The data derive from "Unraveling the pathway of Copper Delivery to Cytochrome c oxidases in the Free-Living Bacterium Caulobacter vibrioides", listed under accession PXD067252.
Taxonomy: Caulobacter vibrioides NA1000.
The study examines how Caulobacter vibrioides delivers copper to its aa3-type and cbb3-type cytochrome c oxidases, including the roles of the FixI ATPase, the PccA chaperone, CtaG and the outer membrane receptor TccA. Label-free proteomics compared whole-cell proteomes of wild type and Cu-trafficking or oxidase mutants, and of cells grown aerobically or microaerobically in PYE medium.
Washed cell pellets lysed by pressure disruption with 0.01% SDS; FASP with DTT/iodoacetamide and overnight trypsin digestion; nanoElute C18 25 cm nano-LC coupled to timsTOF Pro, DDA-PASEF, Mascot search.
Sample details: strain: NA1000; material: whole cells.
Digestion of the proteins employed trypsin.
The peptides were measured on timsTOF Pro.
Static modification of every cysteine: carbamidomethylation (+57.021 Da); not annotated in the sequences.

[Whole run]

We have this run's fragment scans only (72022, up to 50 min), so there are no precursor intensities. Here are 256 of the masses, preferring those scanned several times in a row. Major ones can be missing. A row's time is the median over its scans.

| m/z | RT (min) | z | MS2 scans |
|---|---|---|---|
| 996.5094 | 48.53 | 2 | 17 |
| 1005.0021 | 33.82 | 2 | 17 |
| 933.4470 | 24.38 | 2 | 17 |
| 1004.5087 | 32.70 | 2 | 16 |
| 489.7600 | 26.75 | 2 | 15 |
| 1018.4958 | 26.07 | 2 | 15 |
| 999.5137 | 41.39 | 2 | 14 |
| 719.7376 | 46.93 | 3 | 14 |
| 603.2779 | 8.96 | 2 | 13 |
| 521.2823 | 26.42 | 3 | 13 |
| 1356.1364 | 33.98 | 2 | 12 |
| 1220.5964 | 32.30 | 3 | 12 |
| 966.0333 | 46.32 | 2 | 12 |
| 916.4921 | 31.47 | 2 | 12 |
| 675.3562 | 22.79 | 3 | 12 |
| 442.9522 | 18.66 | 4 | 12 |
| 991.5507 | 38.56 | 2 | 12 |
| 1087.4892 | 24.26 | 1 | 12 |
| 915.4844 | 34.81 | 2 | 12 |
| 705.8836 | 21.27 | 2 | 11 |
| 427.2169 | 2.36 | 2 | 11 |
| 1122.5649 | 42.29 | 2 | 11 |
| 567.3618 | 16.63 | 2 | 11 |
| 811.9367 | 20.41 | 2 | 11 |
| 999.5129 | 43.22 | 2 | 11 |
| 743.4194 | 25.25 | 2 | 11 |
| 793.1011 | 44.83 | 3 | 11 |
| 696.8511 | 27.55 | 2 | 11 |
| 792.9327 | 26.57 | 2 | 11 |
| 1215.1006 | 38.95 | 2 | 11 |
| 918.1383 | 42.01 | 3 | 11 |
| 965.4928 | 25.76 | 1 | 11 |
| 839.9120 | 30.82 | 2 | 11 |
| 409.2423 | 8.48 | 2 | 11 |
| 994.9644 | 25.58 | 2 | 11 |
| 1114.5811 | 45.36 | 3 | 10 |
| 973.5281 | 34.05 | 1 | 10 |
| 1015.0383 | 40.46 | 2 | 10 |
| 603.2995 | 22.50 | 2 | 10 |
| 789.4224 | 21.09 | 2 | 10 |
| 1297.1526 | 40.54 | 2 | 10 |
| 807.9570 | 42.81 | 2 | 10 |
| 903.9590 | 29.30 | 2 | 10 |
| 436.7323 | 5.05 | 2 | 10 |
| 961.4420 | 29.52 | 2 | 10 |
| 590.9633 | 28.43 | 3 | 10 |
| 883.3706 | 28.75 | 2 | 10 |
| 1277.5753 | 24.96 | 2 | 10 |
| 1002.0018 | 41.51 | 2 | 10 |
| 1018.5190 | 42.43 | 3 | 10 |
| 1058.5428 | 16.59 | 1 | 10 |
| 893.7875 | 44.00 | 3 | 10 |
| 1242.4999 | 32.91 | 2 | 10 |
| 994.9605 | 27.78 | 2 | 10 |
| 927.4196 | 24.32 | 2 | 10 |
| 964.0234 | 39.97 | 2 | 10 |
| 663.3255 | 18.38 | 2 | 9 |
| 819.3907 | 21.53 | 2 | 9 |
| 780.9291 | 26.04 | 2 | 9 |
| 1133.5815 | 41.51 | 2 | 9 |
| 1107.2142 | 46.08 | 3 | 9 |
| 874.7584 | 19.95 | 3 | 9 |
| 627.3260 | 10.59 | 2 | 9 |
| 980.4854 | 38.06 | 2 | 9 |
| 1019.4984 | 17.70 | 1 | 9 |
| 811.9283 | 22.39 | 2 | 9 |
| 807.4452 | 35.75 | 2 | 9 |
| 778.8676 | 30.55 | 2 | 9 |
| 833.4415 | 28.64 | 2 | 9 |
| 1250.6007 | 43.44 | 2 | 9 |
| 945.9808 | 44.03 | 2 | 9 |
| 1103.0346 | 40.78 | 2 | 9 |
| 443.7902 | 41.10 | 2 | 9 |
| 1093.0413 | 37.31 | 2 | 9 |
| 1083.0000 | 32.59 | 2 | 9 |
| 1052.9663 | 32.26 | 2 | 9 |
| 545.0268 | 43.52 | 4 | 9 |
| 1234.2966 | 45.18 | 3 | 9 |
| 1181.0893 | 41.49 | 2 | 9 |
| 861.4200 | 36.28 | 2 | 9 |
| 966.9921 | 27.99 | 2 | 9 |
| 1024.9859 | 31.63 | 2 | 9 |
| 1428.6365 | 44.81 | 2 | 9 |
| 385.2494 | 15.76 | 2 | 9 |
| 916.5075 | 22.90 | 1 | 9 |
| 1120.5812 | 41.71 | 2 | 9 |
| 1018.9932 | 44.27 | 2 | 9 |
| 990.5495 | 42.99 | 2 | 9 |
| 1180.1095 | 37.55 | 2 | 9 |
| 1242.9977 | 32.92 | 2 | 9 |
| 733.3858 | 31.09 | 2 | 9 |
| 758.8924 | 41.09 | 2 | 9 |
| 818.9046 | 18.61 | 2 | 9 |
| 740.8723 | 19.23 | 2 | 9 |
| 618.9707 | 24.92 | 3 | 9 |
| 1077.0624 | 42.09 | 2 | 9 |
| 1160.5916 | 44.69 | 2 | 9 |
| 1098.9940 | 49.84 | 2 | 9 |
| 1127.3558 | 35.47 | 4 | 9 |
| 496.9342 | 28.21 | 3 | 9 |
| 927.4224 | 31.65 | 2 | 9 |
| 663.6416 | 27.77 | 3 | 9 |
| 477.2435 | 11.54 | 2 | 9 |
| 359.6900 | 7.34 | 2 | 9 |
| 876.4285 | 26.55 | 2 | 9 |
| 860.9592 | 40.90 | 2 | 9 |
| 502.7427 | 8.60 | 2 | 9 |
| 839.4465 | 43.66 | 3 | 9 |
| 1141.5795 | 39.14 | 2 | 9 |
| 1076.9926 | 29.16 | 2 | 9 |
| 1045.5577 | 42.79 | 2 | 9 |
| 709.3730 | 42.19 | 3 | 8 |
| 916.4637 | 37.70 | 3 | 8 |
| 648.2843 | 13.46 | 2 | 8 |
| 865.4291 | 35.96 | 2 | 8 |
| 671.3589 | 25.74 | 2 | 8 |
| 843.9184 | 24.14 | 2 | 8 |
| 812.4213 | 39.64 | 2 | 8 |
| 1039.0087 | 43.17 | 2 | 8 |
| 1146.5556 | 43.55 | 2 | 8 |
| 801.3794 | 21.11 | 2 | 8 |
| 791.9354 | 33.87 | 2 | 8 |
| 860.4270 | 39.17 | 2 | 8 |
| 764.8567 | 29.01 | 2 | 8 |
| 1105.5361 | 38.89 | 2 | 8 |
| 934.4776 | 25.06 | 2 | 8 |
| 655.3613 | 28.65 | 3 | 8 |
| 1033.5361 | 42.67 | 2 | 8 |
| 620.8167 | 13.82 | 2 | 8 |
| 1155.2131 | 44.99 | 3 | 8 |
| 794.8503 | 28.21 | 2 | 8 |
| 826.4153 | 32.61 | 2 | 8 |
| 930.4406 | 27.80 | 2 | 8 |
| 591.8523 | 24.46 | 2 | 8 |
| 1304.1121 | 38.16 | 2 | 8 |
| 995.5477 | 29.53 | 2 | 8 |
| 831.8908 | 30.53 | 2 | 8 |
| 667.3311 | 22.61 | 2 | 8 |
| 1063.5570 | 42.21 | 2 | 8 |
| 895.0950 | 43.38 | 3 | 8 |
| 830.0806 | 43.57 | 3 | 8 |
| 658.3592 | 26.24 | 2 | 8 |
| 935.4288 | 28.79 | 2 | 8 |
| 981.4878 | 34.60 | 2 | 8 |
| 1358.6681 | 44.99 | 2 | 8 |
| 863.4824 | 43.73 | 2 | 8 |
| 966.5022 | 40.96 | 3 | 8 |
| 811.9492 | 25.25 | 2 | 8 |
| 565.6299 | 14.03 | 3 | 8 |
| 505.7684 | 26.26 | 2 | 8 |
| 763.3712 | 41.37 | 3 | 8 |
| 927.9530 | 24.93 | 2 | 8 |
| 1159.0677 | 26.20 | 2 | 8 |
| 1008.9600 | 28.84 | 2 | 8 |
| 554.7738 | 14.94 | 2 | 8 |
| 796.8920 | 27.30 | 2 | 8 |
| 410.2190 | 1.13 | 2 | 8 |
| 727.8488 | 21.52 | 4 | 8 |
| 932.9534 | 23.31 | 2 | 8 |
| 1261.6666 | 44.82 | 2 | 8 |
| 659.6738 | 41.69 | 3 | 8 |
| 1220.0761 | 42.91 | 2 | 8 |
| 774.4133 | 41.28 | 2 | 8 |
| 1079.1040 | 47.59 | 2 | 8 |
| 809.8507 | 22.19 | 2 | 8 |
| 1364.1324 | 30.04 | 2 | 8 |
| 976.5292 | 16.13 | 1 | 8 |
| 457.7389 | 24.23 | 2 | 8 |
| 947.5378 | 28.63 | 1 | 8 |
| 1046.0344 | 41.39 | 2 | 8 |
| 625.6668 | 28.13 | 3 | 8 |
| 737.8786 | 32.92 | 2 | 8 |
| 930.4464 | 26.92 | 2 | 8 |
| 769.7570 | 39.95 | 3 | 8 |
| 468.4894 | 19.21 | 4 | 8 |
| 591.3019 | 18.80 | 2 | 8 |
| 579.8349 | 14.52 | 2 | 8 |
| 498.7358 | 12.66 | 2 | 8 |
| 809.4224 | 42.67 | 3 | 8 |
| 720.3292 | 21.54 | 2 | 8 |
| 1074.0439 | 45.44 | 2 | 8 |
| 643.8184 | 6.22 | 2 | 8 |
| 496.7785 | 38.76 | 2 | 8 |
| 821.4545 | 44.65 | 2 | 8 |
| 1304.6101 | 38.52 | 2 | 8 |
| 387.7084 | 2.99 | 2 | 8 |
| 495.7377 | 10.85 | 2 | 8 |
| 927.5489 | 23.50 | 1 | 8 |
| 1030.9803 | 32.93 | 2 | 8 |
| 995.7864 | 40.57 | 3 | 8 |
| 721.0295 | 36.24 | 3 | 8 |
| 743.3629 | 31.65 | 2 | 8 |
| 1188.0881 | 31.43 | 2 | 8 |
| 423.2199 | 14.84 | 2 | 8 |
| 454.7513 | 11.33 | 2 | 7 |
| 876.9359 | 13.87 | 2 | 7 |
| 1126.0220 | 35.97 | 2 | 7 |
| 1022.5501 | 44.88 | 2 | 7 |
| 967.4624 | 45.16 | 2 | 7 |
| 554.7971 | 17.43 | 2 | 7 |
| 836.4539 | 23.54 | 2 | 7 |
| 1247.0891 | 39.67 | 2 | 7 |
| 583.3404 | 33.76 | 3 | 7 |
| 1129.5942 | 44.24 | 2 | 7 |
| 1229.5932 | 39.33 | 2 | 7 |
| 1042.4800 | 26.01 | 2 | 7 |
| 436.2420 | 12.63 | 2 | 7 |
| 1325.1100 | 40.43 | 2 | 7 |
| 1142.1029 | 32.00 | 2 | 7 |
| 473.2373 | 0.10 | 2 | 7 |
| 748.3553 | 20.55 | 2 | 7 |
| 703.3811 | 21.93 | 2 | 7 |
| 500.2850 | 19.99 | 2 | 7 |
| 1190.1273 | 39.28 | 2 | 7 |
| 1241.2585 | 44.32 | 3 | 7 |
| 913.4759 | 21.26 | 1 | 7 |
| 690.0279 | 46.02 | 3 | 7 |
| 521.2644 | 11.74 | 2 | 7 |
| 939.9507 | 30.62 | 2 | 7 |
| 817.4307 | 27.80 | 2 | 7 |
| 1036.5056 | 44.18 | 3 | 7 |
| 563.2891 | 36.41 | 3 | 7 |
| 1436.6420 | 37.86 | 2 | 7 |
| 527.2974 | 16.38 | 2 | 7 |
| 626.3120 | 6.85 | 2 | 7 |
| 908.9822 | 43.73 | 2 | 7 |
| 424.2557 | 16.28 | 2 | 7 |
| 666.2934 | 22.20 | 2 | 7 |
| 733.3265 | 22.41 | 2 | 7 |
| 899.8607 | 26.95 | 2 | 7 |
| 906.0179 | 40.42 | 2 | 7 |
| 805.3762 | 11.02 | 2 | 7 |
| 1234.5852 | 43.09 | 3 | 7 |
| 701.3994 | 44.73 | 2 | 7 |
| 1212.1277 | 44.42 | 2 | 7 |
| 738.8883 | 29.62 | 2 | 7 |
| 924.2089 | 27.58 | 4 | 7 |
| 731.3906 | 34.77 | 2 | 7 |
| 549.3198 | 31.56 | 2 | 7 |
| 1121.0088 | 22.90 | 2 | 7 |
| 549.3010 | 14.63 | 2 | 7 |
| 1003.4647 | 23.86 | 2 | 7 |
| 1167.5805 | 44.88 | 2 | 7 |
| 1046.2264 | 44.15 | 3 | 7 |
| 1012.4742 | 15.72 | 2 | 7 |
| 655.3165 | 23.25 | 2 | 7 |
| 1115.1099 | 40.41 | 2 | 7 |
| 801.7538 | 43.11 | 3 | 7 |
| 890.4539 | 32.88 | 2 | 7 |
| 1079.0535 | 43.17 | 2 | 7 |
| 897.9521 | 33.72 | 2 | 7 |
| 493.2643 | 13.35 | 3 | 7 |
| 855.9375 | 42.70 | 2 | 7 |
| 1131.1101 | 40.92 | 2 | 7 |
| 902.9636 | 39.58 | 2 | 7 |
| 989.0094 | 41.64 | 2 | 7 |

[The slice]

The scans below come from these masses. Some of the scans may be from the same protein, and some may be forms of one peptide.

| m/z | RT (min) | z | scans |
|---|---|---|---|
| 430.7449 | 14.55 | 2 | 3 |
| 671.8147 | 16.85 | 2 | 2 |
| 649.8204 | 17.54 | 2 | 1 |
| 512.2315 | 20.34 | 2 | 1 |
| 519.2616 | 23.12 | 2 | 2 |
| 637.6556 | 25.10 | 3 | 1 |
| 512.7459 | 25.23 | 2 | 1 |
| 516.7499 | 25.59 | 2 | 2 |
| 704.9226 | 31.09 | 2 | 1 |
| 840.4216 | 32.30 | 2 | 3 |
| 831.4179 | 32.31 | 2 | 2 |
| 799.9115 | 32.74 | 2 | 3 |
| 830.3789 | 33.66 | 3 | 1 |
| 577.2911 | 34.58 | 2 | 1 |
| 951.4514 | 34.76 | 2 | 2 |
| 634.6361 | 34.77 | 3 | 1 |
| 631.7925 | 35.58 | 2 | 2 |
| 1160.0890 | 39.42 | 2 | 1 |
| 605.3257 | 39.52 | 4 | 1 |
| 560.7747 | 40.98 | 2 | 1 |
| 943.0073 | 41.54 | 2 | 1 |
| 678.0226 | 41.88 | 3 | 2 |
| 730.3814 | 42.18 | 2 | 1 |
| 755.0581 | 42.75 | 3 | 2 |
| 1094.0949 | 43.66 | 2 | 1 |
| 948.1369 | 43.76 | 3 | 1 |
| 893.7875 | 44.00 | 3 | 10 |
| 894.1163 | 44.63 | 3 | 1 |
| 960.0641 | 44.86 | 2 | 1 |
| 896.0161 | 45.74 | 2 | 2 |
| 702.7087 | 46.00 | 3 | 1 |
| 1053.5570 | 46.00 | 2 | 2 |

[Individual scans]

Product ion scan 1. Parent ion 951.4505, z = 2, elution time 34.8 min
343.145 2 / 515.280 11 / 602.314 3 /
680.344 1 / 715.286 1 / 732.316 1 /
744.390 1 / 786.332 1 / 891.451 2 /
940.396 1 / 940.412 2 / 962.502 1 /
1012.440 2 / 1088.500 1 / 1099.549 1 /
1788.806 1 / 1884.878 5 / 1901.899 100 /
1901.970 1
Assignments: 343.145 -> b(3)-H2O+, 515.280 -> y(5)+, 602.314 -> y(6)+, 715.286 -> b(6)-NH3+, 732.316 -> b(6)+, 744.390 -> y(8)+, 786.332 -> b(7)-NH3+, 891.451 -> y(9)+, 940.412 -> b(8)+, 962.502 -> y(10)+, 1099.549 -> y(11)+, 1788.806 -> y(17)+, 1901.899 -> precursor+
Sequence: LSCANWAHAFAASPGVDK (confidence 0.90)
From: Phosphogluconate dehydratase (edd, A0A0H3CB86)

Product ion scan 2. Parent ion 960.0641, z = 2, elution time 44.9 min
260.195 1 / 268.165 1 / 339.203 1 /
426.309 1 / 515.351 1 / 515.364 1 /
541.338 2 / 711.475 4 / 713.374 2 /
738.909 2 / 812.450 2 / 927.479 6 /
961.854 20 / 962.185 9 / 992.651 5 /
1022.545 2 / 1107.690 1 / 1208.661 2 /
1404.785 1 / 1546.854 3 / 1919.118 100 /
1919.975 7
Assignments: 260.195 -> y(2)+, 426.309 -> b(4)+, 515.351 -> y(5)+, 541.338 -> b(5)+, 711.475 -> y(7)+, 713.374 -> b(7)+, 738.909 -> y(15)-NH3++, 812.450 -> b(8)+, 927.479 -> b(9)+, 992.651 -> y(10)+, 1107.690 -> y(11)+, 1208.661 -> b(12)+, 1404.785 -> b(14)+, 1546.854 -> b(16)+, 1919.118 -> precursor+
Sequence: KALLDGDVDPALPVAAILK (confidence 0.99)
From: 6-phosphogluconolactonase (pgl, Q9A6N1)

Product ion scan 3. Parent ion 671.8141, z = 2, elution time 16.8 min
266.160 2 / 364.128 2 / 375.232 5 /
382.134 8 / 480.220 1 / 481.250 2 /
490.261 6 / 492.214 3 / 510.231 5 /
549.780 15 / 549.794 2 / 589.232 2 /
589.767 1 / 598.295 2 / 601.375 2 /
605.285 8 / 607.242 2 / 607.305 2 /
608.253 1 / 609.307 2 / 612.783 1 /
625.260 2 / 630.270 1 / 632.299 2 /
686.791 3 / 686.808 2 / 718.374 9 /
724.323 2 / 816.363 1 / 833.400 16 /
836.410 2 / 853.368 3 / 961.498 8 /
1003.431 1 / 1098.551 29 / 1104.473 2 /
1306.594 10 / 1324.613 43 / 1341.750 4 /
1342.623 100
Assignments: 266.160 -> int(HK), 364.128 -> b(3)-H2O+, 375.232 -> y(3)+, 382.134 -> b(3)+, 481.250 -> y(8)++, 490.261 -> y(4)+, 492.214 -> b(4)-H2O+, 510.231 -> b(4)+, 549.780 -> y(9)++, 598.295 -> y(10)-H2O++, 605.285 -> y(5)+, 607.242 -> b(5)-H2O+, 625.260 -> b(5)+, 718.374 -> y(6)+, 816.363 -> y(7)-NH3+, 833.400 -> y(7)+, 853.368 -> b(7)+, 961.498 -> y(8)+, 1098.551 -> y(9)+, 1342.623 -> precursor+
Sequence: EDHKDLDDSIR (confidence 0.99)
From: Conserved coiled-coil domain protein (CCNA_03397, A0A0H3CBH5)

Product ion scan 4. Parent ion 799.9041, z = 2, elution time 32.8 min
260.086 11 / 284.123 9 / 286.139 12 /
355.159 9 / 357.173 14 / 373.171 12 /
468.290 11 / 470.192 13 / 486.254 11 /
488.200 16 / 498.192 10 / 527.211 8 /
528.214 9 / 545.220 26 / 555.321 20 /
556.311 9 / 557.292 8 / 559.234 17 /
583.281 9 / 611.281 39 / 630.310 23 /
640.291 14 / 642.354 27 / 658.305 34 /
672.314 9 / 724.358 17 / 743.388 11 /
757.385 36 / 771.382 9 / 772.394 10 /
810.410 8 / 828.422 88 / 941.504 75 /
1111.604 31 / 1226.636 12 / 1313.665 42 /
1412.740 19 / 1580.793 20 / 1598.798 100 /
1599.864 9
Assignments: 260.086 -> int(SDG), 286.139 -> b(3)+, 355.159 -> b(4)-H2O+, 373.171 -> b(4)+, 468.290 -> y(4)+, 470.192 -> b(5)-H2O+, 488.200 -> b(5)+, 527.211 -> b(6)-H2O+, 545.220 -> b(6)+, 555.321 -> y(5)+, 556.311 -> y(11)++, 630.310 -> a(7)+, 640.291 -> b(7)-H2O+, 642.354 -> y(6)+, 658.305 -> b(7)+, 743.388 -> a(8)+, 757.385 -> y(7)+, 771.382 -> b(8)+, 810.410 -> y(8)-H2O+, 828.422 -> y(8)+, 941.504 -> y(9)+, 1111.604 -> y(11)+, 1226.636 -> y(12)+, 1313.665 -> y(13)+, 1412.740 -> y(14)+, 1598.798 -> precursor+
Sequence: ADVSDGLLADSSHIAK (confidence 0.99)
From: Thiamine-monophosphate kinase (thiL, Q9A8J2)

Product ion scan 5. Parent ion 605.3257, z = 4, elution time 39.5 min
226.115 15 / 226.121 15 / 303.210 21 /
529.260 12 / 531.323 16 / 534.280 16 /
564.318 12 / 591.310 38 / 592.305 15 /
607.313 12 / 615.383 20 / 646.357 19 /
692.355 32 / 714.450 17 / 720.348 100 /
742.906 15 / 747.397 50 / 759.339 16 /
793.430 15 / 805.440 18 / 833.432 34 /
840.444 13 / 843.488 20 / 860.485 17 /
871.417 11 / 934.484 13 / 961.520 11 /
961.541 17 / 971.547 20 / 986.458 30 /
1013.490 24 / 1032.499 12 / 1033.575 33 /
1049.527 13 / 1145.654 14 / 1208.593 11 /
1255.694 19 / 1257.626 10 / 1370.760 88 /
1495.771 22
Assignments: 303.210 -> y(2)+, 531.323 -> y(4)+, 534.280 -> b(4)+, 564.318 -> y(10)-H2O++, 591.310 -> b(5)+, 646.357 -> y(5)+, 692.355 -> a(6)+, 720.348 -> b(6)+, 742.906 -> y(13)++, 747.397 -> y(6)+, 793.430 -> y(14)++, 805.440 -> a(7)+, 833.432 -> b(7)+, 860.485 -> y(7)+, 934.484 -> b(8)+, 961.541 -> y(8)+, 1049.527 -> b(19)-H2O++, 1145.654 -> y(10)+, 1255.694 -> y(11)-H2O+, 1370.760 -> y(12)+
Sequence: RVMFGEITNPQLATITDLDKR (confidence 0.99)
From: NADH-quinone oxidoreductase chain M (nuoM, A0A0H3C7Z6)

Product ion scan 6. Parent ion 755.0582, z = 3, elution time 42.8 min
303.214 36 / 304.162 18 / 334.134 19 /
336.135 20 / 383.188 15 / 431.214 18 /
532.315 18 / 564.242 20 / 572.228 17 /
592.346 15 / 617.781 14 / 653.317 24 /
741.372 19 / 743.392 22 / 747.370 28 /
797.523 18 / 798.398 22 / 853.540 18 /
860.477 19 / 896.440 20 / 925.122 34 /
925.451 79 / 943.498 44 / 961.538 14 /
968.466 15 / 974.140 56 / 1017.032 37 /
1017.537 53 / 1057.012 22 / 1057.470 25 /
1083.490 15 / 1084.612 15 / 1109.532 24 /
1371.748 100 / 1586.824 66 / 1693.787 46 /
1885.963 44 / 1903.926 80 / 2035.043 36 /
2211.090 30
Relative to scan 5, the neutral mass is about 155.12 Da lighter. Recurring here: scan 5's y(2)+, y(7)+ and y(8)+.
Assignments: 303.214 -> y(2)+, 336.135 -> int(MFG), 431.214 -> int(TITD), 564.242 -> b(5)+, 743.392 -> y(13)++, 860.477 -> y(7)+, 943.498 -> y(17)++, 961.538 -> y(8)+, 1017.032 -> y(18)++, 1017.537 -> y(18)++ isotope, 1371.748 -> y(12)+, 1586.824 -> y(14)+, 1885.963 -> y(17)+
Sequence: VMFGEITNPQ[Deamidated]LATITDLDKR (confidence 0.80)
From: NADH-quinone oxidoreductase chain M (nuoM, A0A0H3C7Z6), if the peptide is right

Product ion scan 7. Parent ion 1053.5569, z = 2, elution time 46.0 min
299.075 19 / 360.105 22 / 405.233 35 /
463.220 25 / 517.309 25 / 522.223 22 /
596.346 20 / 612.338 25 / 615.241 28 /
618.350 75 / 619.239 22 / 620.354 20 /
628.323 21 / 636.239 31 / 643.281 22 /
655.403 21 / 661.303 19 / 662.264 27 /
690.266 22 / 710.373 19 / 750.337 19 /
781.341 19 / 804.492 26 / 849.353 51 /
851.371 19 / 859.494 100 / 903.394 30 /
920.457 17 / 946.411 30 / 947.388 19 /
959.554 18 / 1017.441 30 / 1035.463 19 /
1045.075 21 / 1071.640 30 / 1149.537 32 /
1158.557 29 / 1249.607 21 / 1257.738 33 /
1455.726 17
Assignments: 517.309 -> y(5)+, 618.350 -> y(6)+, 636.239 -> b(5)+, 849.353 -> b(8)+, 859.494 -> y(9)+, 1017.441 -> b(10)-H2O+, 1035.463 -> b(10)+, 1071.640 -> y(11)+, 1257.738 -> y(13)+
Sequence: EDLYDAAASVLVGALTTAVAR (confidence 0.90)
From: 6-phosphogluconolactonase (pgl, Q9A6N1)

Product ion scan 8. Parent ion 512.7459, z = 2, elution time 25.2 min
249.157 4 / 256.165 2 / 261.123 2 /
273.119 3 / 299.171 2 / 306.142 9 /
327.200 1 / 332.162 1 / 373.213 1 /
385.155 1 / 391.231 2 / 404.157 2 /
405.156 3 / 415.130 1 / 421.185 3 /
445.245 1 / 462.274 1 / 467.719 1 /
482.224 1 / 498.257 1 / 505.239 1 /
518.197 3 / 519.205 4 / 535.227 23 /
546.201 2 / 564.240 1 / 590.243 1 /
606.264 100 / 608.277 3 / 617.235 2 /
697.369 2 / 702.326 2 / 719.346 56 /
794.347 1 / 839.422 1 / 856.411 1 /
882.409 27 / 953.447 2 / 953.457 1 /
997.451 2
Assignments: 273.119 -> y(2)-NH3+, 299.171 -> int(LAN), 306.142 -> b(3)+, 404.157 -> y(3)-NH3+, 421.185 -> y(3)+, 518.197 -> y(4)-NH3+, 535.227 -> y(4)+, 606.264 -> y(5)+, 702.326 -> y(6)-NH3+, 719.346 -> y(6)+, 882.409 -> y(7)+, 953.447 -> y(8)+
Sequence: AAYLANMDR (confidence 0.99)
From: Phosphogluconate dehydratase (edd, A0A0H3CB86)

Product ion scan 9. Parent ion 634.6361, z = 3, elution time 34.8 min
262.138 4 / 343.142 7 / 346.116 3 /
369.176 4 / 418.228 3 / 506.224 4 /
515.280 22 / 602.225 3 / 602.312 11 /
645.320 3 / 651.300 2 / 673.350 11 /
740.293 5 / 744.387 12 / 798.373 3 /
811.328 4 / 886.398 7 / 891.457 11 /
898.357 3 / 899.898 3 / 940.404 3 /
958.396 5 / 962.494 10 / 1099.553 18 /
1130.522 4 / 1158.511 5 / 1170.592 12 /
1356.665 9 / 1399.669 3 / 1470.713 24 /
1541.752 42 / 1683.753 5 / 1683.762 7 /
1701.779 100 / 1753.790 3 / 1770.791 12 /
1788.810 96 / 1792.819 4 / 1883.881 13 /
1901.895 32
The same neutral mass as scan 1, at another charge and at about the same time. Recurring here: scan 1's b(8)+, y(5)+, y(6)+, y(8)+, y(9)+, y(10)+, y(11)+ and y(17)+.
Assignments: 262.138 -> y(2)+, 343.142 -> b(3)-H2O+, 346.116 -> int(CAN), 369.176 -> int(PGVD), 418.228 -> y(4)+, 506.224 -> b(9)++, 515.280 -> y(5)+, 602.312 -> y(6)+, 673.350 -> y(7)+, 744.387 -> y(8)+, 886.398 -> y(17)-NH3++, 891.457 -> y(9)+, 940.404 -> b(8)+, 962.494 -> y(10)+, 1099.553 -> y(11)+, 1130.522 -> a(10)+, 1158.511 -> b(10)+, 1170.592 -> y(12)+, 1356.665 -> y(13)+, 1470.713 -> y(14)+, 1541.752 -> y(15)+, 1683.762 -> y(16)-H2O+, 1701.779 -> y(16)+, 1770.791 -> y(17)-H2O+, 1788.810 -> y(17)+, 1901.895 -> precursor+
Sequence: LSCANWAHAFAASPGVDK (confidence 0.99)
From: Phosphogluconate dehydratase (edd, A0A0H3CB86)

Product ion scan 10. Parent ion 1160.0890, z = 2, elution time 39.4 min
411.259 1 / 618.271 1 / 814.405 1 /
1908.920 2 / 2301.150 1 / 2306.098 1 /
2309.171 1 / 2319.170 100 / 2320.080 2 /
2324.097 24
Assignments: 411.259 -> b(4)+, 814.405 -> y(7)+, 1908.920 -> y(17)+, 2319.170 -> precursor+
Sequence: LPLSPGAQAWLDQQPEQVEGR (confidence 0.60)
From: Thiamine-monophosphate kinase (thiL, Q9A8J2), if the peptide is right

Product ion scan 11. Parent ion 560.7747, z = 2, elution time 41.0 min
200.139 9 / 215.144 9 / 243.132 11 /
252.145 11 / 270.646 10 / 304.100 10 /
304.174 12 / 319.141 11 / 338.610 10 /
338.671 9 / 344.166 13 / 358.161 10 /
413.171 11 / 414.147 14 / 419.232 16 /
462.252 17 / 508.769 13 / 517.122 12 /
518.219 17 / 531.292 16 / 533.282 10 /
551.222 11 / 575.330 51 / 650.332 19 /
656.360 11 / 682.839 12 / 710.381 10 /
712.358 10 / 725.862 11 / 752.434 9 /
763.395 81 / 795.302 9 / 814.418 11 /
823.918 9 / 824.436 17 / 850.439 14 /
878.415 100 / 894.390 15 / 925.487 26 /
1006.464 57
Assignments: 243.132 -> b(2)+, 344.166 -> y(2)-NH3+, 358.161 -> b(3)+, 462.252 -> y(3)+, 575.330 -> y(4)+, 763.395 -> y(6)+, 878.415 -> y(7)+
Sequence: LEDGMLTWR (confidence 0.95)
From: Phosphogluconate dehydratase (edd, A0A0H3CB86)

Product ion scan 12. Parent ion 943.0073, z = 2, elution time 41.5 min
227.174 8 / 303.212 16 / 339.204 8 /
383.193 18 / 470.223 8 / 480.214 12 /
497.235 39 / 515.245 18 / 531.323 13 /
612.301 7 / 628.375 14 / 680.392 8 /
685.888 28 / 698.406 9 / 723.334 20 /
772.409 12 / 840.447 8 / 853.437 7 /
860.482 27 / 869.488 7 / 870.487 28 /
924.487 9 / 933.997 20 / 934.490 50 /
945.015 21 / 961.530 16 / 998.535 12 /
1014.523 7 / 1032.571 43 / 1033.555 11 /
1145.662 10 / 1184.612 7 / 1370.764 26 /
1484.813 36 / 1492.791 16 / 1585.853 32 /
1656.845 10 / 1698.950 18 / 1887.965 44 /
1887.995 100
Relative to scan 5, the neutral mass is about 533.27 Da lighter. Shared peaks include scan 5's y(2)+, y(4)+, y(7)+, y(8)+, y(10)+ and y(12)+.
Assignments: 303.212 -> y(2)+, 339.204 -> int(PQL), 383.193 -> b(4)-H2O+, 497.235 -> b(5)-H2O+, 515.245 -> b(5)+, 531.323 -> y(4)+, 612.301 -> b(6)+, 685.888 -> y(12)++, 723.334 -> b(7)-NH3+, 853.437 -> b(8)+, 860.482 -> y(7)+, 924.487 -> b(9)+, 933.997 -> precursor-H2O++, 934.490 -> precursor-NH3++, 961.530 -> y(8)+, 1032.571 -> y(9)+, 1145.662 -> y(10)+, 1370.764 -> y(12)+, 1484.813 -> y(13)+, 1585.853 -> y(14)+, 1698.950 -> y(15)+
Sequence: GEITNPQLATITDLDKR (confidence 0.99)
From: NADH-quinone oxidoreductase chain M (nuoM, A0A0H3C7Z6)

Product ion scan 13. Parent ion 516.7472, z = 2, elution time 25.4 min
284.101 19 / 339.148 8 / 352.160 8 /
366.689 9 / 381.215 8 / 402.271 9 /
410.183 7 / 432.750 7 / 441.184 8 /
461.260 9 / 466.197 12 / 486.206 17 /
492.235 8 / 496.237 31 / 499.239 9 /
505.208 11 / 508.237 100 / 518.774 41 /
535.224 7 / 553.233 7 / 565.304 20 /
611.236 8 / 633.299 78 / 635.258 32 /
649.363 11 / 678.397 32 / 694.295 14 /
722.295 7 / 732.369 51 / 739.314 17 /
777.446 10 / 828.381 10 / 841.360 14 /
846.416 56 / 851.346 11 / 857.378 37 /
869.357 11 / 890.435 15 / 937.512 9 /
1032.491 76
Assignments: 284.101 -> b(2)-NH3+, 352.160 -> int(VHD), 366.689 -> y(6)++, 381.215 -> y(3)+, 496.237 -> y(4)+, 508.237 -> precursor-NH3++, 633.299 -> y(5)+, 635.258 -> b(5)-NH3+, 722.295 -> b(6)-NH3+, 732.369 -> y(6)+, 739.314 -> b(6)+, 846.416 -> y(7)+, 869.357 -> b(7)-NH3+, 1032.491 -> precursor+
Sequence: WNVHDSFK (confidence 0.99)
From: MerR-family transcriptional regulator (CCNA_01840, A0A0H3C8X6)

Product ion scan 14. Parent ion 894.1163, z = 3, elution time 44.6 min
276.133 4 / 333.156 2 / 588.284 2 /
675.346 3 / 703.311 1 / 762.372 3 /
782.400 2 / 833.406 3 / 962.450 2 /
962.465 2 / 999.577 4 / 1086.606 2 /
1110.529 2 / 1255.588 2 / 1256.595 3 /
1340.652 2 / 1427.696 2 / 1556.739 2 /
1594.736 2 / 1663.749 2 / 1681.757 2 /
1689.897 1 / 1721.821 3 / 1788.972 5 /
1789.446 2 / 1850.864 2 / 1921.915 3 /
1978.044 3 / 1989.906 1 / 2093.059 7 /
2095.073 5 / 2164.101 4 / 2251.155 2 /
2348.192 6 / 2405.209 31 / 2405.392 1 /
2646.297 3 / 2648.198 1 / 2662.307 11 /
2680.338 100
Assignments: 276.133 -> b(2)+, 333.156 -> b(3)+, 588.284 -> b(6)+, 703.311 -> b(7)+, 999.577 -> y(9)+, 1086.606 -> y(10)+, 1594.736 -> b(15)+, 1663.749 -> b(16)-H2O+, 1681.757 -> b(16)+, 1978.044 -> y(18)+, 2093.059 -> y(19)+, 2164.101 -> y(20)+, 2251.155 -> y(21)+, 2348.192 -> y(22)+, 2405.209 -> y(23)+, 2680.338 -> precursor+
Sequence: FQGPSAN[Deamidated]GMPELHNLSPSISVLLDR (confidence 0.90)
From: Phosphogluconate dehydratase (edd, A0A0H3CB86)

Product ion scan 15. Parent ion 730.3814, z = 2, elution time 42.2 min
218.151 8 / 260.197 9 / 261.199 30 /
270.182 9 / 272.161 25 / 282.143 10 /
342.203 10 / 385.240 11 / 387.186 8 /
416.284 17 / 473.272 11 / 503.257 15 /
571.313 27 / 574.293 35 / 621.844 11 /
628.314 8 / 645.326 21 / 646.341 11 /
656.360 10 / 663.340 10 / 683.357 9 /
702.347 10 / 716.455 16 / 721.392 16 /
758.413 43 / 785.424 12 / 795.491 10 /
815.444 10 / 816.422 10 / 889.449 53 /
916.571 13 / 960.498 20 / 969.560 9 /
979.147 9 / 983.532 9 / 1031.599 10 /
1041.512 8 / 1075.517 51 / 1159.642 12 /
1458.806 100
Assignments: 272.161 -> b(3)+, 342.203 -> int(LLD), 385.240 -> b(4)+, 503.257 -> y(4)+, 571.313 -> b(6)+, 574.293 -> y(5)+, 628.314 -> y(6)-NH3+, 645.326 -> y(6)+, 702.347 -> b(7)+, 758.413 -> y(7)+, 815.444 -> b(8)+, 889.449 -> y(8)+, 960.498 -> y(9)+, 1075.517 -> y(10)+
Sequence: SALLDAMLAANVDR (confidence 0.99)
From: Coenzyme Q-binding protein (CCNA_01810, A0A0H3C8V5)

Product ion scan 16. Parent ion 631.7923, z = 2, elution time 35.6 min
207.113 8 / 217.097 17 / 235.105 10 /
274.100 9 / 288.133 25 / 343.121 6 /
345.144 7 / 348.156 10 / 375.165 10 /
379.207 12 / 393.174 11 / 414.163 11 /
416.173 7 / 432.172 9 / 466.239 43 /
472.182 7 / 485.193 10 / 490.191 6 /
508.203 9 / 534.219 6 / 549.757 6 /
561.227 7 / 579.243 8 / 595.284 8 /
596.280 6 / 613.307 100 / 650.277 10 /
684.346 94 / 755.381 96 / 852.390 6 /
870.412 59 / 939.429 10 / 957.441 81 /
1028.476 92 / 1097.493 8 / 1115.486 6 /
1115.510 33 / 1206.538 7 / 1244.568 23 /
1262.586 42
Assignments: 207.113 -> a(2)+, 217.097 -> b(2)-H2O+, 235.105 -> b(2)+, 274.100 -> int(ASD), 288.133 -> b(3)-H2O+, 375.165 -> b(4)-H2O+, 379.207 -> y(3)+, 393.174 -> b(4)+, 466.239 -> y(4)+, 490.191 -> b(5)-H2O+, 508.203 -> b(5)+, 561.227 -> b(6)-H2O+, 579.243 -> b(6)+, 596.280 -> y(5)-NH3+, 613.307 -> y(5)+, 650.277 -> b(7)+, 684.346 -> y(6)+, 755.381 -> y(7)+, 852.390 -> y(8)-H2O+, 870.412 -> y(8)+, 939.429 -> y(9)-H2O+, 957.441 -> y(9)+, 1028.476 -> y(10)+, 1097.493 -> y(11)-H2O+, 1115.510 -> y(11)+
Sequence: FSASDAAFSGFR (confidence 0.99)
From: Uncharacterized protein (CCNA_02676, A0A0H3CAD5)

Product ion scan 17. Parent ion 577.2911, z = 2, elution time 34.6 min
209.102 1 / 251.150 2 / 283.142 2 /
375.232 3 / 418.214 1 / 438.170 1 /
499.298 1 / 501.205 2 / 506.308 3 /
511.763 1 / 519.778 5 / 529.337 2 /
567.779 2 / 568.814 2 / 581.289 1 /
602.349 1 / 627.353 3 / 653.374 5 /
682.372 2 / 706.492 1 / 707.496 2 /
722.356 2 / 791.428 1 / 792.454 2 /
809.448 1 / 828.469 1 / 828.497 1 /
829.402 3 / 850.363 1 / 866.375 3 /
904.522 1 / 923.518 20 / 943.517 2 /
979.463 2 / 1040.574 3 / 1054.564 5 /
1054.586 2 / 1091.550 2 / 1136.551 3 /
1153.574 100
Assignments: 501.205 -> b(4)+, 506.308 -> y(4)+, 519.778 -> y(8)++, 653.374 -> y(5)+, 792.454 -> y(6)-NH3+, 866.375 -> b(7)+, 923.518 -> y(7)+, 979.463 -> b(8)+, 1153.574 -> precursor+
Sequence: DDNRFAFLR (confidence 0.99)
From: Uncharacterized protein (CCNA_02676, A0A0H3CAD5)

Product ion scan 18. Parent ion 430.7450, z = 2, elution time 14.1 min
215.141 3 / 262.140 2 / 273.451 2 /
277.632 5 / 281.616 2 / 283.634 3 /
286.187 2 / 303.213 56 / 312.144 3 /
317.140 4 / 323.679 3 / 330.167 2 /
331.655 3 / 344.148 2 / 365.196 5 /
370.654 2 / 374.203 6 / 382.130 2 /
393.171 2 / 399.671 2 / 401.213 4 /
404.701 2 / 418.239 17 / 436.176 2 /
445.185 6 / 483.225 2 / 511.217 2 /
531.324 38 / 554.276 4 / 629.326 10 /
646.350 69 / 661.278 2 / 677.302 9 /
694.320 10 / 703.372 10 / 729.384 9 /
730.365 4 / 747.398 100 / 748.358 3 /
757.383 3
Relative to scan 5, the neutral mass is about 1557.80 Da lighter. Shared peaks include scan 5's y(2)+, y(4)+, y(5)+ and y(6)+.
Assignments: 215.141 -> b(2)+, 286.187 -> y(2)-NH3+, 303.213 -> y(2)+, 323.679 -> y(5)++, 330.167 -> b(3)+, 365.196 -> y(6)-H2O++, 374.203 -> y(6)++, 401.213 -> y(3)-NH3+, 418.239 -> y(3)+, 531.324 -> y(4)+, 629.326 -> y(5)-NH3+, 646.350 -> y(5)+, 729.384 -> y(6)-H2O+, 730.365 -> y(6)-NH3+, 747.398 -> y(6)+
Sequence: ITDLDKR (confidence 0.99)
From: NADH-quinone oxidoreductase chain M (nuoM, A0A0H3C7Z6)

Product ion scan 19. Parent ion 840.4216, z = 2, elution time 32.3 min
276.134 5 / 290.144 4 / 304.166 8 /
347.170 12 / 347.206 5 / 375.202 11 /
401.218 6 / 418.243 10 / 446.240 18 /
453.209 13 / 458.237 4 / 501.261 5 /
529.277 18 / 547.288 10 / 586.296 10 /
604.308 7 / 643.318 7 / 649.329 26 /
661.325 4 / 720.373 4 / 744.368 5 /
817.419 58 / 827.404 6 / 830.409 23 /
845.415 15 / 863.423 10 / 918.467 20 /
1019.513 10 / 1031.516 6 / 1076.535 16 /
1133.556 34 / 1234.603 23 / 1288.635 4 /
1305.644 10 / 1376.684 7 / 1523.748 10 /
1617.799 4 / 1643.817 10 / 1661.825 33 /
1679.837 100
Assignments: 276.134 -> int(GFA), 290.144 -> y(2)+, 304.166 -> b(3)+, 347.170 -> int(GFAA), 347.206 -> a(4)+, 375.202 -> b(4)+, 418.243 -> a(5)+, 446.240 -> b(5)+, 453.209 -> y(3)+, 501.261 -> y(9)-H2O++, 529.277 -> b(6)-H2O+, 547.288 -> b(6)+, 586.296 -> b(7)-H2O+, 604.308 -> b(7)+, 643.318 -> b(8)-H2O+, 649.329 -> y(5)+, 661.325 -> b(8)+, 720.373 -> y(6)+, 744.368 -> b(9)-H2O+, 817.419 -> y(7)+, 845.415 -> b(10)-H2O+, 863.423 -> b(10)+, 918.467 -> y(8)+, 1019.513 -> y(9)+, 1031.516 -> b(12)+, 1076.535 -> y(10)+, 1133.556 -> y(11)+, 1234.603 -> y(12)+, 1305.644 -> y(13)+, 1376.684 -> y(14)+, 1523.748 -> y(15)+, 1679.837 -> precursor+
Sequence: VGFAATGGTTPAPVYDR (confidence 0.99)
From: 6-phosphogluconolactonase (pgl, Q9A6N1)

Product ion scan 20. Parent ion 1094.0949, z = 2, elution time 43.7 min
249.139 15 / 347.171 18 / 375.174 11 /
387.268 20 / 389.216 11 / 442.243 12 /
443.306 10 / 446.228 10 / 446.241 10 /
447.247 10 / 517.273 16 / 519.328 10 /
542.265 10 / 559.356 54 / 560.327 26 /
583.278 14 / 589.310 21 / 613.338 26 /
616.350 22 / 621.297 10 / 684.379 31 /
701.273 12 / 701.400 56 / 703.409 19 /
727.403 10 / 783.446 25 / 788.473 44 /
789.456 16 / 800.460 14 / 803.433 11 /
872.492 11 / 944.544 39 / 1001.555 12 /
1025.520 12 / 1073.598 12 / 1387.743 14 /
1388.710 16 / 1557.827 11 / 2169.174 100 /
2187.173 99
Assignments: 347.171 -> b(3)+, 387.268 -> y(3)+, 446.241 -> b(4)+, 559.356 -> y(5)+, 613.338 -> b(6)-NH3+, 684.379 -> b(7)-NH3+, 701.400 -> b(7)+, 783.446 -> b(8)-NH3+, 788.473 -> y(7)+, 800.460 -> b(8)+, 944.544 -> y(9)+, 1073.598 -> y(10)+, 1387.743 -> y(13)+, 1557.827 -> y(15)+, 2187.173 -> precursor+
Sequence: QFAVLAAVAENEGVTQTALVR (confidence 0.99)
From: MarR family transcriptional regulator (CA606_15845, A0A290MXI3)

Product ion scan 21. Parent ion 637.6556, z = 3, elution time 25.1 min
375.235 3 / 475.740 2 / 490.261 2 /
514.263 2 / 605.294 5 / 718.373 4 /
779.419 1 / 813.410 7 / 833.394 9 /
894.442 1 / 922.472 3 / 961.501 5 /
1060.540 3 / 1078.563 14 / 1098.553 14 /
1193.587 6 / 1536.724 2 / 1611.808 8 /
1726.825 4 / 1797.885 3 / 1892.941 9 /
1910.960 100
Compared with scan 3, the neutral mass is about 568.33 Da heavier. Shared peaks include scan 3's y(3)+, y(4)+, y(5)+, y(6)+, y(7)+, y(8)+ and y(9)+. Moved by the same mass: that scan's b(4)+ to 1078.563 (b(9)+ here), b(5)+ to 1193.587 (b(10)+ here).
Assignments: 375.235 -> y(3)+, 475.740 -> b(8)++, 490.261 -> y(4)+, 514.263 -> int(DLRE), 605.294 -> y(5)+, 718.373 -> y(6)+, 813.410 -> b(7)+, 833.394 -> y(7)+, 961.501 -> y(8)+, 1060.540 -> b(9)-H2O+, 1078.563 -> b(9)+, 1098.553 -> y(9)+, 1193.587 -> b(10)+, 1536.724 -> b(13)+, 1611.808 -> y(13)+, 1726.825 -> y(14)+, 1797.885 -> y(15)+, 1910.960 -> precursor+
Sequence: LADLREDHKDLDDSIR (confidence 0.99)
From: Conserved coiled-coil domain protein (CCNA_03397, A0A0H3CBH5)

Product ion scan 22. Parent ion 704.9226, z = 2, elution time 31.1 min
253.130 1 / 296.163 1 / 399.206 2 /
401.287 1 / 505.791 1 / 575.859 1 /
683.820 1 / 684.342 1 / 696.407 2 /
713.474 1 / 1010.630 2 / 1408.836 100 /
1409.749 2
Assignments: 399.206 -> b(3)+, 401.287 -> y(3)+, 696.407 -> precursor-NH3++, 713.474 -> y(6)+, 1010.630 -> y(9)+, 1408.836 -> precursor+
Sequence: NQRPVTAQILLR (confidence 0.90)
From: MerR-family transcriptional regulator (CCNA_01840, A0A0H3C8X6)

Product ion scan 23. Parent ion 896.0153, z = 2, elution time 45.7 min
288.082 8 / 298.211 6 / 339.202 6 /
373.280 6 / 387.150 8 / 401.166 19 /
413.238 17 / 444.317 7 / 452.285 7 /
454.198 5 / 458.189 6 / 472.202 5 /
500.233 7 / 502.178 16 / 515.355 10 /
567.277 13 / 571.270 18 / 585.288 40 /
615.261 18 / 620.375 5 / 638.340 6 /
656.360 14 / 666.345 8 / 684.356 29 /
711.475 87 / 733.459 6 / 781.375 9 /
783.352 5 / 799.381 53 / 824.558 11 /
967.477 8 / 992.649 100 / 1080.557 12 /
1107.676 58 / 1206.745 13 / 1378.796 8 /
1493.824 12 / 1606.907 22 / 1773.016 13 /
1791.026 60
Relative to scan 2, the neutral mass is about 128.10 Da lighter. Recurring here: scan 2's y(5)+, y(7)+, y(10)+ and y(11)+. Moved by the same mass: that scan's b(4)+ to 298.211 (b(3)+ here), b(5)+ to 413.238 (b(4)+ here), b(7)+ to 585.288 (b(6)+ here), b(8)+ to 684.356 (b(7)+ here), b(9)+ to 799.381 (b(8)+ here).
Assignments: 288.082 -> int(DGD), 298.211 -> b(3)+, 339.202 -> int(PVAA), 373.280 -> y(3)+, 387.150 -> int(DGDV), 401.166 -> int(LDGD), 413.238 -> b(4)+, 444.317 -> y(4)+, 452.285 -> int(PVAAI), 515.355 -> y(5)+, 567.277 -> b(6)-H2O+, 585.288 -> b(6)+, 656.360 -> a(7)+, 666.345 -> b(7)-H2O+, 684.356 -> b(7)+, 711.475 -> y(7)+, 781.375 -> b(8)-H2O+, 799.381 -> b(8)+, 824.558 -> y(8)+, 967.477 -> b(10)+, 992.649 -> y(10)+, 1080.557 -> b(11)+, 1107.676 -> y(11)+, 1206.745 -> y(12)+, 1378.796 -> y(14)+, 1493.824 -> y(15)+, 1606.907 -> y(16)+, 1791.026 -> precursor+
Sequence: ALLDGDVDPALPVAAILK (confidence 0.99)
From: 6-phosphogluconolactonase (pgl, Q9A6N1)

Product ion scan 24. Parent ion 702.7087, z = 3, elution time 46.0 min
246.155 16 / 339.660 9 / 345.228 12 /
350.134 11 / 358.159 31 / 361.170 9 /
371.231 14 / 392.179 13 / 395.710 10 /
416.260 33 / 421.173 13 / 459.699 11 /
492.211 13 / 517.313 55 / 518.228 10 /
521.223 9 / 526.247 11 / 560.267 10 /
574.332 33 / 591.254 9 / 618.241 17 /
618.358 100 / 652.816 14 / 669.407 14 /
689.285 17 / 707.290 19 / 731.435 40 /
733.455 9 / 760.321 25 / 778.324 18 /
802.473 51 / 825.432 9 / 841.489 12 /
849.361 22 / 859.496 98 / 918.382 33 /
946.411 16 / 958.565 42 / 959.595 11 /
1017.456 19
The same neutral mass as scan 7, in a different charge state and at about the same time. Recurring here: that scan's b(8)+, y(5)+, y(6)+ and y(9)+.
Assignments: 246.155 -> y(2)+, 345.228 -> y(3)+, 350.134 -> int(YDA), 358.159 -> b(3)+, 371.231 -> int(ASVL), 392.179 -> int(DLY), 416.260 -> y(4)+, 421.173 -> int(YDAA), 517.313 -> y(5)+, 521.223 -> b(4)+, 618.241 -> b(5)-H2O+, 618.358 -> y(6)+, 689.285 -> b(6)-H2O+, 707.290 -> b(6)+, 731.435 -> y(7)+, 760.321 -> b(7)-H2O+, 778.324 -> b(7)+, 802.473 -> y(8)+, 841.489 -> y(9)-H2O+, 849.361 -> b(8)+, 859.496 -> y(9)+, 918.382 -> b(9)-H2O+, 958.565 -> y(10)+, 1017.456 -> b(10)-H2O+
Sequence: EDLYDAAASVLVGALTTAVAR (confidence 0.99)
From: 6-phosphogluconolactonase (pgl, Q9A6N1)

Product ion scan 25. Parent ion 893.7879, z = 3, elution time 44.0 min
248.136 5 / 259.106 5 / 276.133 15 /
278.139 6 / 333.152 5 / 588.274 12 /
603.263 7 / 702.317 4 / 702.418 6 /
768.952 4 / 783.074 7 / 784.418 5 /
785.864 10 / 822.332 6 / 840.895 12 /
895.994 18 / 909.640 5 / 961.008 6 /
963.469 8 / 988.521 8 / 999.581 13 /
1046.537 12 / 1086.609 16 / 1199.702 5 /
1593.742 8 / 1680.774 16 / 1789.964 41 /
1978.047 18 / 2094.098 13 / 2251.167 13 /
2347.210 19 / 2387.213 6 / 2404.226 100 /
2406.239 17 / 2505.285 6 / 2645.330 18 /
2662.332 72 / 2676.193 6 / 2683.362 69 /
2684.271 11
Against scan 14, this peptide measures about 0.99 Da lighter. Recurring here: scan 14's b(2)+, b(3)+, b(6)+, y(9)+, y(10)+ and y(18)+. Moved by the same mass: that scan's b(7)+ to 702.317, b(15)+ to 1593.742, b(16)+ to 1680.774, y(22)+ to 2347.210, y(23)+ to 2404.226.
Assignments: 248.136 -> a(2)+, 259.106 -> b(2)-NH3+, 276.133 -> b(2)+, 333.152 -> b(3)+, 588.274 -> b(6)+, 702.317 -> b(7)+, 702.418 -> y(6)+, 783.074 -> y(22)+++, 840.895 -> b(16)++, 961.008 -> y(17)++, 999.581 -> y(9)+, 1046.537 -> y(19)++, 1086.609 -> y(10)+, 1199.702 -> y(11)+, 1593.742 -> b(15)+, 1680.774 -> b(16)+, 1789.964 -> y(16)+, 1978.047 -> y(18)+, 2347.210 -> y(22)+, 2387.213 -> y(23)-NH3+, 2404.226 -> y(23)+, 2505.285 -> b(24)+
Sequence: FQGPSANGMPELHNLSPSISVLLDR (confidence 0.90)
From: Phosphogluconate dehydratase (edd, A0A0H3CB86)

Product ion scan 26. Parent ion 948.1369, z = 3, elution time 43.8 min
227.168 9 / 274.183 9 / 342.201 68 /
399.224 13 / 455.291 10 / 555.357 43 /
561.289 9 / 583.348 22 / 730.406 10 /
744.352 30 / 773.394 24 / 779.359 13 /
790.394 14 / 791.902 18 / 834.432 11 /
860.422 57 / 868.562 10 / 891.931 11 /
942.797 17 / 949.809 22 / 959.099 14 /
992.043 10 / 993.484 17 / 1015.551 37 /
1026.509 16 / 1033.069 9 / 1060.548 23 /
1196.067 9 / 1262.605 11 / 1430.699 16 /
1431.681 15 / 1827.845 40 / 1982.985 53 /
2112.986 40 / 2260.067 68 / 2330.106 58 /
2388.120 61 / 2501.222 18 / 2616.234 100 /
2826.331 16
Assignments: 274.183 -> y(2)+, 342.201 -> b(3)+, 399.224 -> int(IDLG), 455.291 -> b(4)+, 583.348 -> b(6)+, 730.406 -> b(7)+, 744.352 -> y(14)++, 773.394 -> y(6)+, 834.432 -> b(17)++, 860.422 -> y(7)+, 891.931 -> b(18)++, 1015.551 -> b(9)+, 1026.509 -> b(21)-H2O++, 1060.548 -> y(9)+, 1262.605 -> y(11)+, 1430.699 -> y(13)+, 1827.845 -> y(18)+, 1982.985 -> b(20)+, 2112.986 -> y(20)+, 2260.067 -> y(21)+, 2388.120 -> y(23)+, 2501.222 -> y(24)+, 2616.234 -> y(25)+
Sequence: LIDLGAFERPDGAGPASDLSSPTDWVR (confidence 0.99)
From: MerR-family transcriptional regulator (CCNA_01840, A0A0H3C8X6)

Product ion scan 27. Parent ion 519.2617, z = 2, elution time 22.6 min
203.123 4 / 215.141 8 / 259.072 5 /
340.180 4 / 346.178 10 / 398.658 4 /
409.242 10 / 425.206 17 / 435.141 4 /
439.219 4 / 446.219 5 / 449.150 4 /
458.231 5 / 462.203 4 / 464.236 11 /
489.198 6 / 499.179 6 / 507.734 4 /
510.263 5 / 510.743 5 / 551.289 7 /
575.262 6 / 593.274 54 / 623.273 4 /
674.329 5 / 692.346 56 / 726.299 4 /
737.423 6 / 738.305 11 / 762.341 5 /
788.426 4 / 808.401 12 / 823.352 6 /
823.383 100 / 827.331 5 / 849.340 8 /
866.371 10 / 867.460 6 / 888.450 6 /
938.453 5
Assignments: 215.141 -> b(2)+, 346.178 -> b(3)+, 446.219 -> y(4)-H2O+, 464.236 -> y(4)+, 489.198 -> int(MVEE), 510.263 -> precursor-H2O++, 510.743 -> precursor-NH3++, 575.262 -> y(5)-H2O+, 593.274 -> y(5)+, 674.329 -> y(6)-H2O+, 692.346 -> y(6)+, 823.383 -> y(7)+
Sequence: TLMVEETSK (confidence 0.99)
From: MerR-family transcriptional regulator (CCNA_01840, A0A0H3C8X6)

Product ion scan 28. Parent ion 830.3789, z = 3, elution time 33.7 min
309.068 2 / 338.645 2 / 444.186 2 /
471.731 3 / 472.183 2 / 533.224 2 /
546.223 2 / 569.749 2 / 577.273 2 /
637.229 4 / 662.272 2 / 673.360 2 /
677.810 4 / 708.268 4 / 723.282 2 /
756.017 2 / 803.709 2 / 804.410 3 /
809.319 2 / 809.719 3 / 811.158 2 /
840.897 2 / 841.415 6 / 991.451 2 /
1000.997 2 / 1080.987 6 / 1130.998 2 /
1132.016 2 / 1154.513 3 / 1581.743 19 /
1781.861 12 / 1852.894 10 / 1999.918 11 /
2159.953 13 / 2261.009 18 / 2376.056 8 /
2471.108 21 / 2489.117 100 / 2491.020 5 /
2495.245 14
Assignments: none made
Sequence: no reliable match

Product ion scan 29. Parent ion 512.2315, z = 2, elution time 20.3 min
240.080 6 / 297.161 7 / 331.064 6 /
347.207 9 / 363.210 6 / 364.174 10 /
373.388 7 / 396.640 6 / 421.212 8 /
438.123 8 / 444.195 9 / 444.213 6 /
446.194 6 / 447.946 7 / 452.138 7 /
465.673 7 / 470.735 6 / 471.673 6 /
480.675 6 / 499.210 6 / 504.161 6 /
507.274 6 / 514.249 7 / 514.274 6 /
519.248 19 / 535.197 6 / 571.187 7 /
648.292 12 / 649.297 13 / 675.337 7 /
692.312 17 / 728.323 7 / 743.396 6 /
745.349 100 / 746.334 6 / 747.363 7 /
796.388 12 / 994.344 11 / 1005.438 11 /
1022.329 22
Assignments: 347.207 -> y(3)+, 364.174 -> y(7)-H2O++, 444.213 -> y(4)-H2O+, 519.248 -> y(5)+, 648.292 -> y(6)+, 728.323 -> y(7)-NH3+, 745.349 -> y(7)+
Sequence: FMPEGDATR (confidence 0.99)
From: Coenzyme Q-binding protein (CCNA_01810, A0A0H3C8V5)

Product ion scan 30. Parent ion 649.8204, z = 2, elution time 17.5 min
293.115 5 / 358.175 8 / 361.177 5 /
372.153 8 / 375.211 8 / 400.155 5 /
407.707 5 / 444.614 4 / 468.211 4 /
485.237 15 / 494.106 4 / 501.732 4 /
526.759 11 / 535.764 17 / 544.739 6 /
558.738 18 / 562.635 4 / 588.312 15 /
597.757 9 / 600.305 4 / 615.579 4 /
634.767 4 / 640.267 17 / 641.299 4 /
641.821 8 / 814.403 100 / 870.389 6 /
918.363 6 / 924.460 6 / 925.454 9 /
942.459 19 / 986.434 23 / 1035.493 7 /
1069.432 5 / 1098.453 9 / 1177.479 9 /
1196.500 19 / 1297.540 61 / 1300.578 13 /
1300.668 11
Assignments: 361.177 -> y(3)+, 372.153 -> int(DQQ), 407.707 -> y(7)++, 468.211 -> b(4)-NH3+, 485.237 -> b(4)+, 526.759 -> y(9)-H2O++, 535.764 -> y(9)++, 588.312 -> y(5)+, 641.299 -> precursor-NH3++, 814.403 -> y(7)+, 924.460 -> y(8)-H2O+, 925.454 -> y(8)-NH3+, 942.459 -> y(8)+
Sequence: LDQQPEQVEGR (confidence 0.99)
From: Thiamine-monophosphate kinase (thiL, Q9A8J2)

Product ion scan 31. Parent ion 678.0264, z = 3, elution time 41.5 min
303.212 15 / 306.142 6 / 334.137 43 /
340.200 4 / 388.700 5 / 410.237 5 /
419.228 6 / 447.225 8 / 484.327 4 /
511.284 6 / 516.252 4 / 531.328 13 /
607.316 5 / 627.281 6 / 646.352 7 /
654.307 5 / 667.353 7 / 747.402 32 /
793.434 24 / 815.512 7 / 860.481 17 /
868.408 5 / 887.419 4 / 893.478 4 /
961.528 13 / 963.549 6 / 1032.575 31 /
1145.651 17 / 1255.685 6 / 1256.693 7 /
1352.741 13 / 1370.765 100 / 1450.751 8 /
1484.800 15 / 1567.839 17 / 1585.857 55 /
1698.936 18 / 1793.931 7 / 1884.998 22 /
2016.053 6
Against scan 12, this peptide measures about 147.06 Da heavier. The peaks in common include scan 12's y(7)+, y(8)+, y(9)+, y(10)+, y(12)+, y(13)+, y(14)+ and y(15)+.
Assignments: 303.212 -> y(2)+, 306.142 -> a(3)+, 334.137 -> b(3)+, 410.237 -> int(PQLA), 419.228 -> a(4)+, 447.225 -> b(4)+, 511.284 -> int(PQLAT), 531.328 -> y(4)+, 646.352 -> y(5)+, 747.402 -> y(6)+, 793.434 -> y(14)++, 860.481 -> y(7)+, 887.419 -> b(8)+, 961.528 -> y(8)+, 1032.575 -> y(9)+, 1145.651 -> y(10)+, 1255.685 -> y(11)-H2O+, 1256.693 -> y(11)-NH3+, 1352.741 -> y(12)-H2O+, 1370.765 -> y(12)+, 1484.800 -> y(13)+, 1567.839 -> y(14)-H2O+, 1585.857 -> y(14)+, 1698.936 -> y(15)+, 1884.998 -> y(17)+
Sequence: FGEITNPQLATITDLDKR (confidence 0.99)
From: NADH-quinone oxidoreductase chain M (nuoM, A0A0H3C7Z6)

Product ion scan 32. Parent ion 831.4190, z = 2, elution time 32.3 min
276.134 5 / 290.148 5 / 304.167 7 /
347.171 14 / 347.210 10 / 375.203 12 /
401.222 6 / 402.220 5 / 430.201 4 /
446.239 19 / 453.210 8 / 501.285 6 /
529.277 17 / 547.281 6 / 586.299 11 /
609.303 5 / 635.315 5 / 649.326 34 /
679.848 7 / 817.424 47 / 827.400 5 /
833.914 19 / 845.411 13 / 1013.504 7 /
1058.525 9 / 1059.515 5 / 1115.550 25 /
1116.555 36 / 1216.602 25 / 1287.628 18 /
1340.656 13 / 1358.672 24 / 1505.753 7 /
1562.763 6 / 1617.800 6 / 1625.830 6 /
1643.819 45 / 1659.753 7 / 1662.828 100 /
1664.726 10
Assignments: 276.134 -> int(GFA), 290.148 -> y(2)+, 304.167 -> b(3)+, 347.171 -> int(GFAA), 347.210 -> a(4)+, 375.203 -> b(4)+, 446.239 -> b(5)+, 453.210 -> y(3)+, 529.277 -> b(6)-H2O+, 547.281 -> b(6)+, 586.299 -> b(7)-H2O+, 635.315 -> y(13)-H2O++, 649.326 -> y(5)+, 679.848 -> y(14)++, 817.424 -> y(7)+, 827.400 -> b(10)-H2O+, 845.411 -> b(10)+, 1013.504 -> b(12)+, 1058.525 -> y(10)+, 1115.550 -> y(11)+, 1216.602 -> y(12)+, 1287.628 -> y(13)+, 1340.656 -> y(14)-H2O+, 1358.672 -> y(14)+, 1505.753 -> y(15)+, 1562.763 -> y(16)+
Sequence: VGFAATGGTT[Dehydrated]PAPVYDR (confidence 0.45); VGFAATGGT[Dehydrated]TPAPVYDR (confidence 0.45)
Localization is not certain.
From: 6-phosphogluconolactonase (pgl, Q9A6N1)

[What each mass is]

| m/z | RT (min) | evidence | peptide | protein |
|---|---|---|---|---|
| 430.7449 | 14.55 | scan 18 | ITDLDKR | nuoM |
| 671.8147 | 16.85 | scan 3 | EDHKDLDDSIR | Conserved coiled-coil domain protein (A0A0H3CBH5) |
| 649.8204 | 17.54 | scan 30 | LDQQPEQVEGR | thiL |
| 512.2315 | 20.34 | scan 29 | FMPEGDATR | Coenzyme Q-binding protein (A0A0H3C8V5) |
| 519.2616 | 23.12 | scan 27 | TLMVEETSK | MerR-family transcriptional regulator (A0A0H3C8X6) |
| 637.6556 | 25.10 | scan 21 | LADLREDHKDLDDSIR | Conserved coiled-coil domain protein (A0A0H3CBH5) |
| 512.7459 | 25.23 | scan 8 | AAYLANMDR | edd |
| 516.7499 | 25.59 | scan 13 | WNVHDSFK | MerR-family transcriptional regulator (A0A0H3C8X6) |
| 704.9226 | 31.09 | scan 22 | NQRPVTAQILLR | MerR-family transcriptional regulator (A0A0H3C8X6) |
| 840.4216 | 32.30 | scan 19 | VGFAATGGTTPAPVYDR | pgl |
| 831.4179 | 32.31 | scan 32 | VGFAATGGTT[Dehydrated]PAPVYDR (site uncertain) | pgl |
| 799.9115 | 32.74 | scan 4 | ADVSDGLLADSSHIAK | thiL |
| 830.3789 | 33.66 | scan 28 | unassigned | - |
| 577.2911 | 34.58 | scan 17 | DDNRFAFLR | Uncharacterized protein (A0A0H3CAD5) |
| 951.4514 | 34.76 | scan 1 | LSCANWAHAFAASPGVDK | edd |
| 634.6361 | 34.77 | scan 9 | LSCANWAHAFAASPGVDK | edd |
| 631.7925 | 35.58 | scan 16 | FSASDAAFSGFR | Uncharacterized protein (A0A0H3CAD5) |
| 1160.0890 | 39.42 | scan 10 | LPLSPGAQAWLDQQPEQVEGR (uncertain) | thiL, if the peptide is right |
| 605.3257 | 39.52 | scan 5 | RVMFGEITNPQLATITDLDKR | nuoM |
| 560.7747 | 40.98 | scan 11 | LEDGMLTWR | edd |
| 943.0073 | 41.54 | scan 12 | GEITNPQLATITDLDKR | nuoM |
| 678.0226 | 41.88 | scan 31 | FGEITNPQLATITDLDKR | nuoM |
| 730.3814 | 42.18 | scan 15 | SALLDAMLAANVDR | Coenzyme Q-binding protein (A0A0H3C8V5) |
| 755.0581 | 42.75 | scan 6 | VMFGEITNPQ[Deamidated]LATITDLDKR (uncertain) | nuoM, if the peptide is right |
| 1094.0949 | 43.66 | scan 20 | QFAVLAAVAENEGVTQTALVR | MarR family transcriptional regulator (A0A290MXI3) |
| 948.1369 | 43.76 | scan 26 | LIDLGAFERPDGAGPASDLSSPTDWVR | MerR-family transcriptional regulator (A0A0H3C8X6) |
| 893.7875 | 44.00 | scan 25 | FQGPSANGMPELHNLSPSISVLLDR | edd |
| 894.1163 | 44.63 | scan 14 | FQGPSAN[Deamidated]GMPELHNLSPSISVLLDR | edd |
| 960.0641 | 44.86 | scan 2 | KALLDGDVDPALPVAAILK | pgl |
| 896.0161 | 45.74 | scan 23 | ALLDGDVDPALPVAAILK | pgl |
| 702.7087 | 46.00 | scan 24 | EDLYDAAASVLVGALTTAVAR | pgl |
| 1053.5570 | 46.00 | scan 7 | EDLYDAAASVLVGALTTAVAR | pgl |

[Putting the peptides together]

- Scans 1, 8, 9, 11, 14 and 25: 4 peptides of Phosphogluconate dehydratase (edd, A0A0H3CB86). These scans cover residues 23-31, 42-59, 389-397 and 478-502 of its 602 residues.
- Scans 2, 7, 19, 23, 24 and 32: 4 peptides of 6-phosphogluconolactonase (pgl, Q9A6N1). These scans cover residues 15-35, 39-55 and 202-220 of its 232 residues.
- Scans 3 and 21: 2 peptides of Conserved coiled-coil domain protein (CCNA_03397, A0A0H3CBH5). These scans cover residues 21-36 of its 76 residues.
- Scans 4 and 30: 2 peptides of Thiamine-monophosphate kinase (thiL, Q9A8J2). These scans cover residues 238-253 and 276-286 of its 352 residues. Scan 10 may belong here too.
- Scans 5, 12, 18 and 31: 4 peptides of NADH-quinone oxidoreductase chain M (nuoM, A0A0H3C7Z6). These scans cover residues 437-457 of its 500 residues. Scan 6 may belong here too.
- Scans 13, 22, 26 and 27: 4 peptides of MerR-family transcriptional regulator (CCNA_01840, A0A0H3C8X6). These scans cover residues 50-61, 130-156, 364-371 and 463-471 of its 480 residues.
- Scans 15 and 29: 2 peptides of Coenzyme Q-binding protein (CCNA_01810, A0A0H3C8V5). These scans cover residues 97-105 and 116-129 of its 148 residues.
- Scans 16 and 17: 2 peptides of Uncharacterized protein (CCNA_02676, A0A0H3CAD5). These scans cover residues 4-15 and 105-113 of its 298 residues.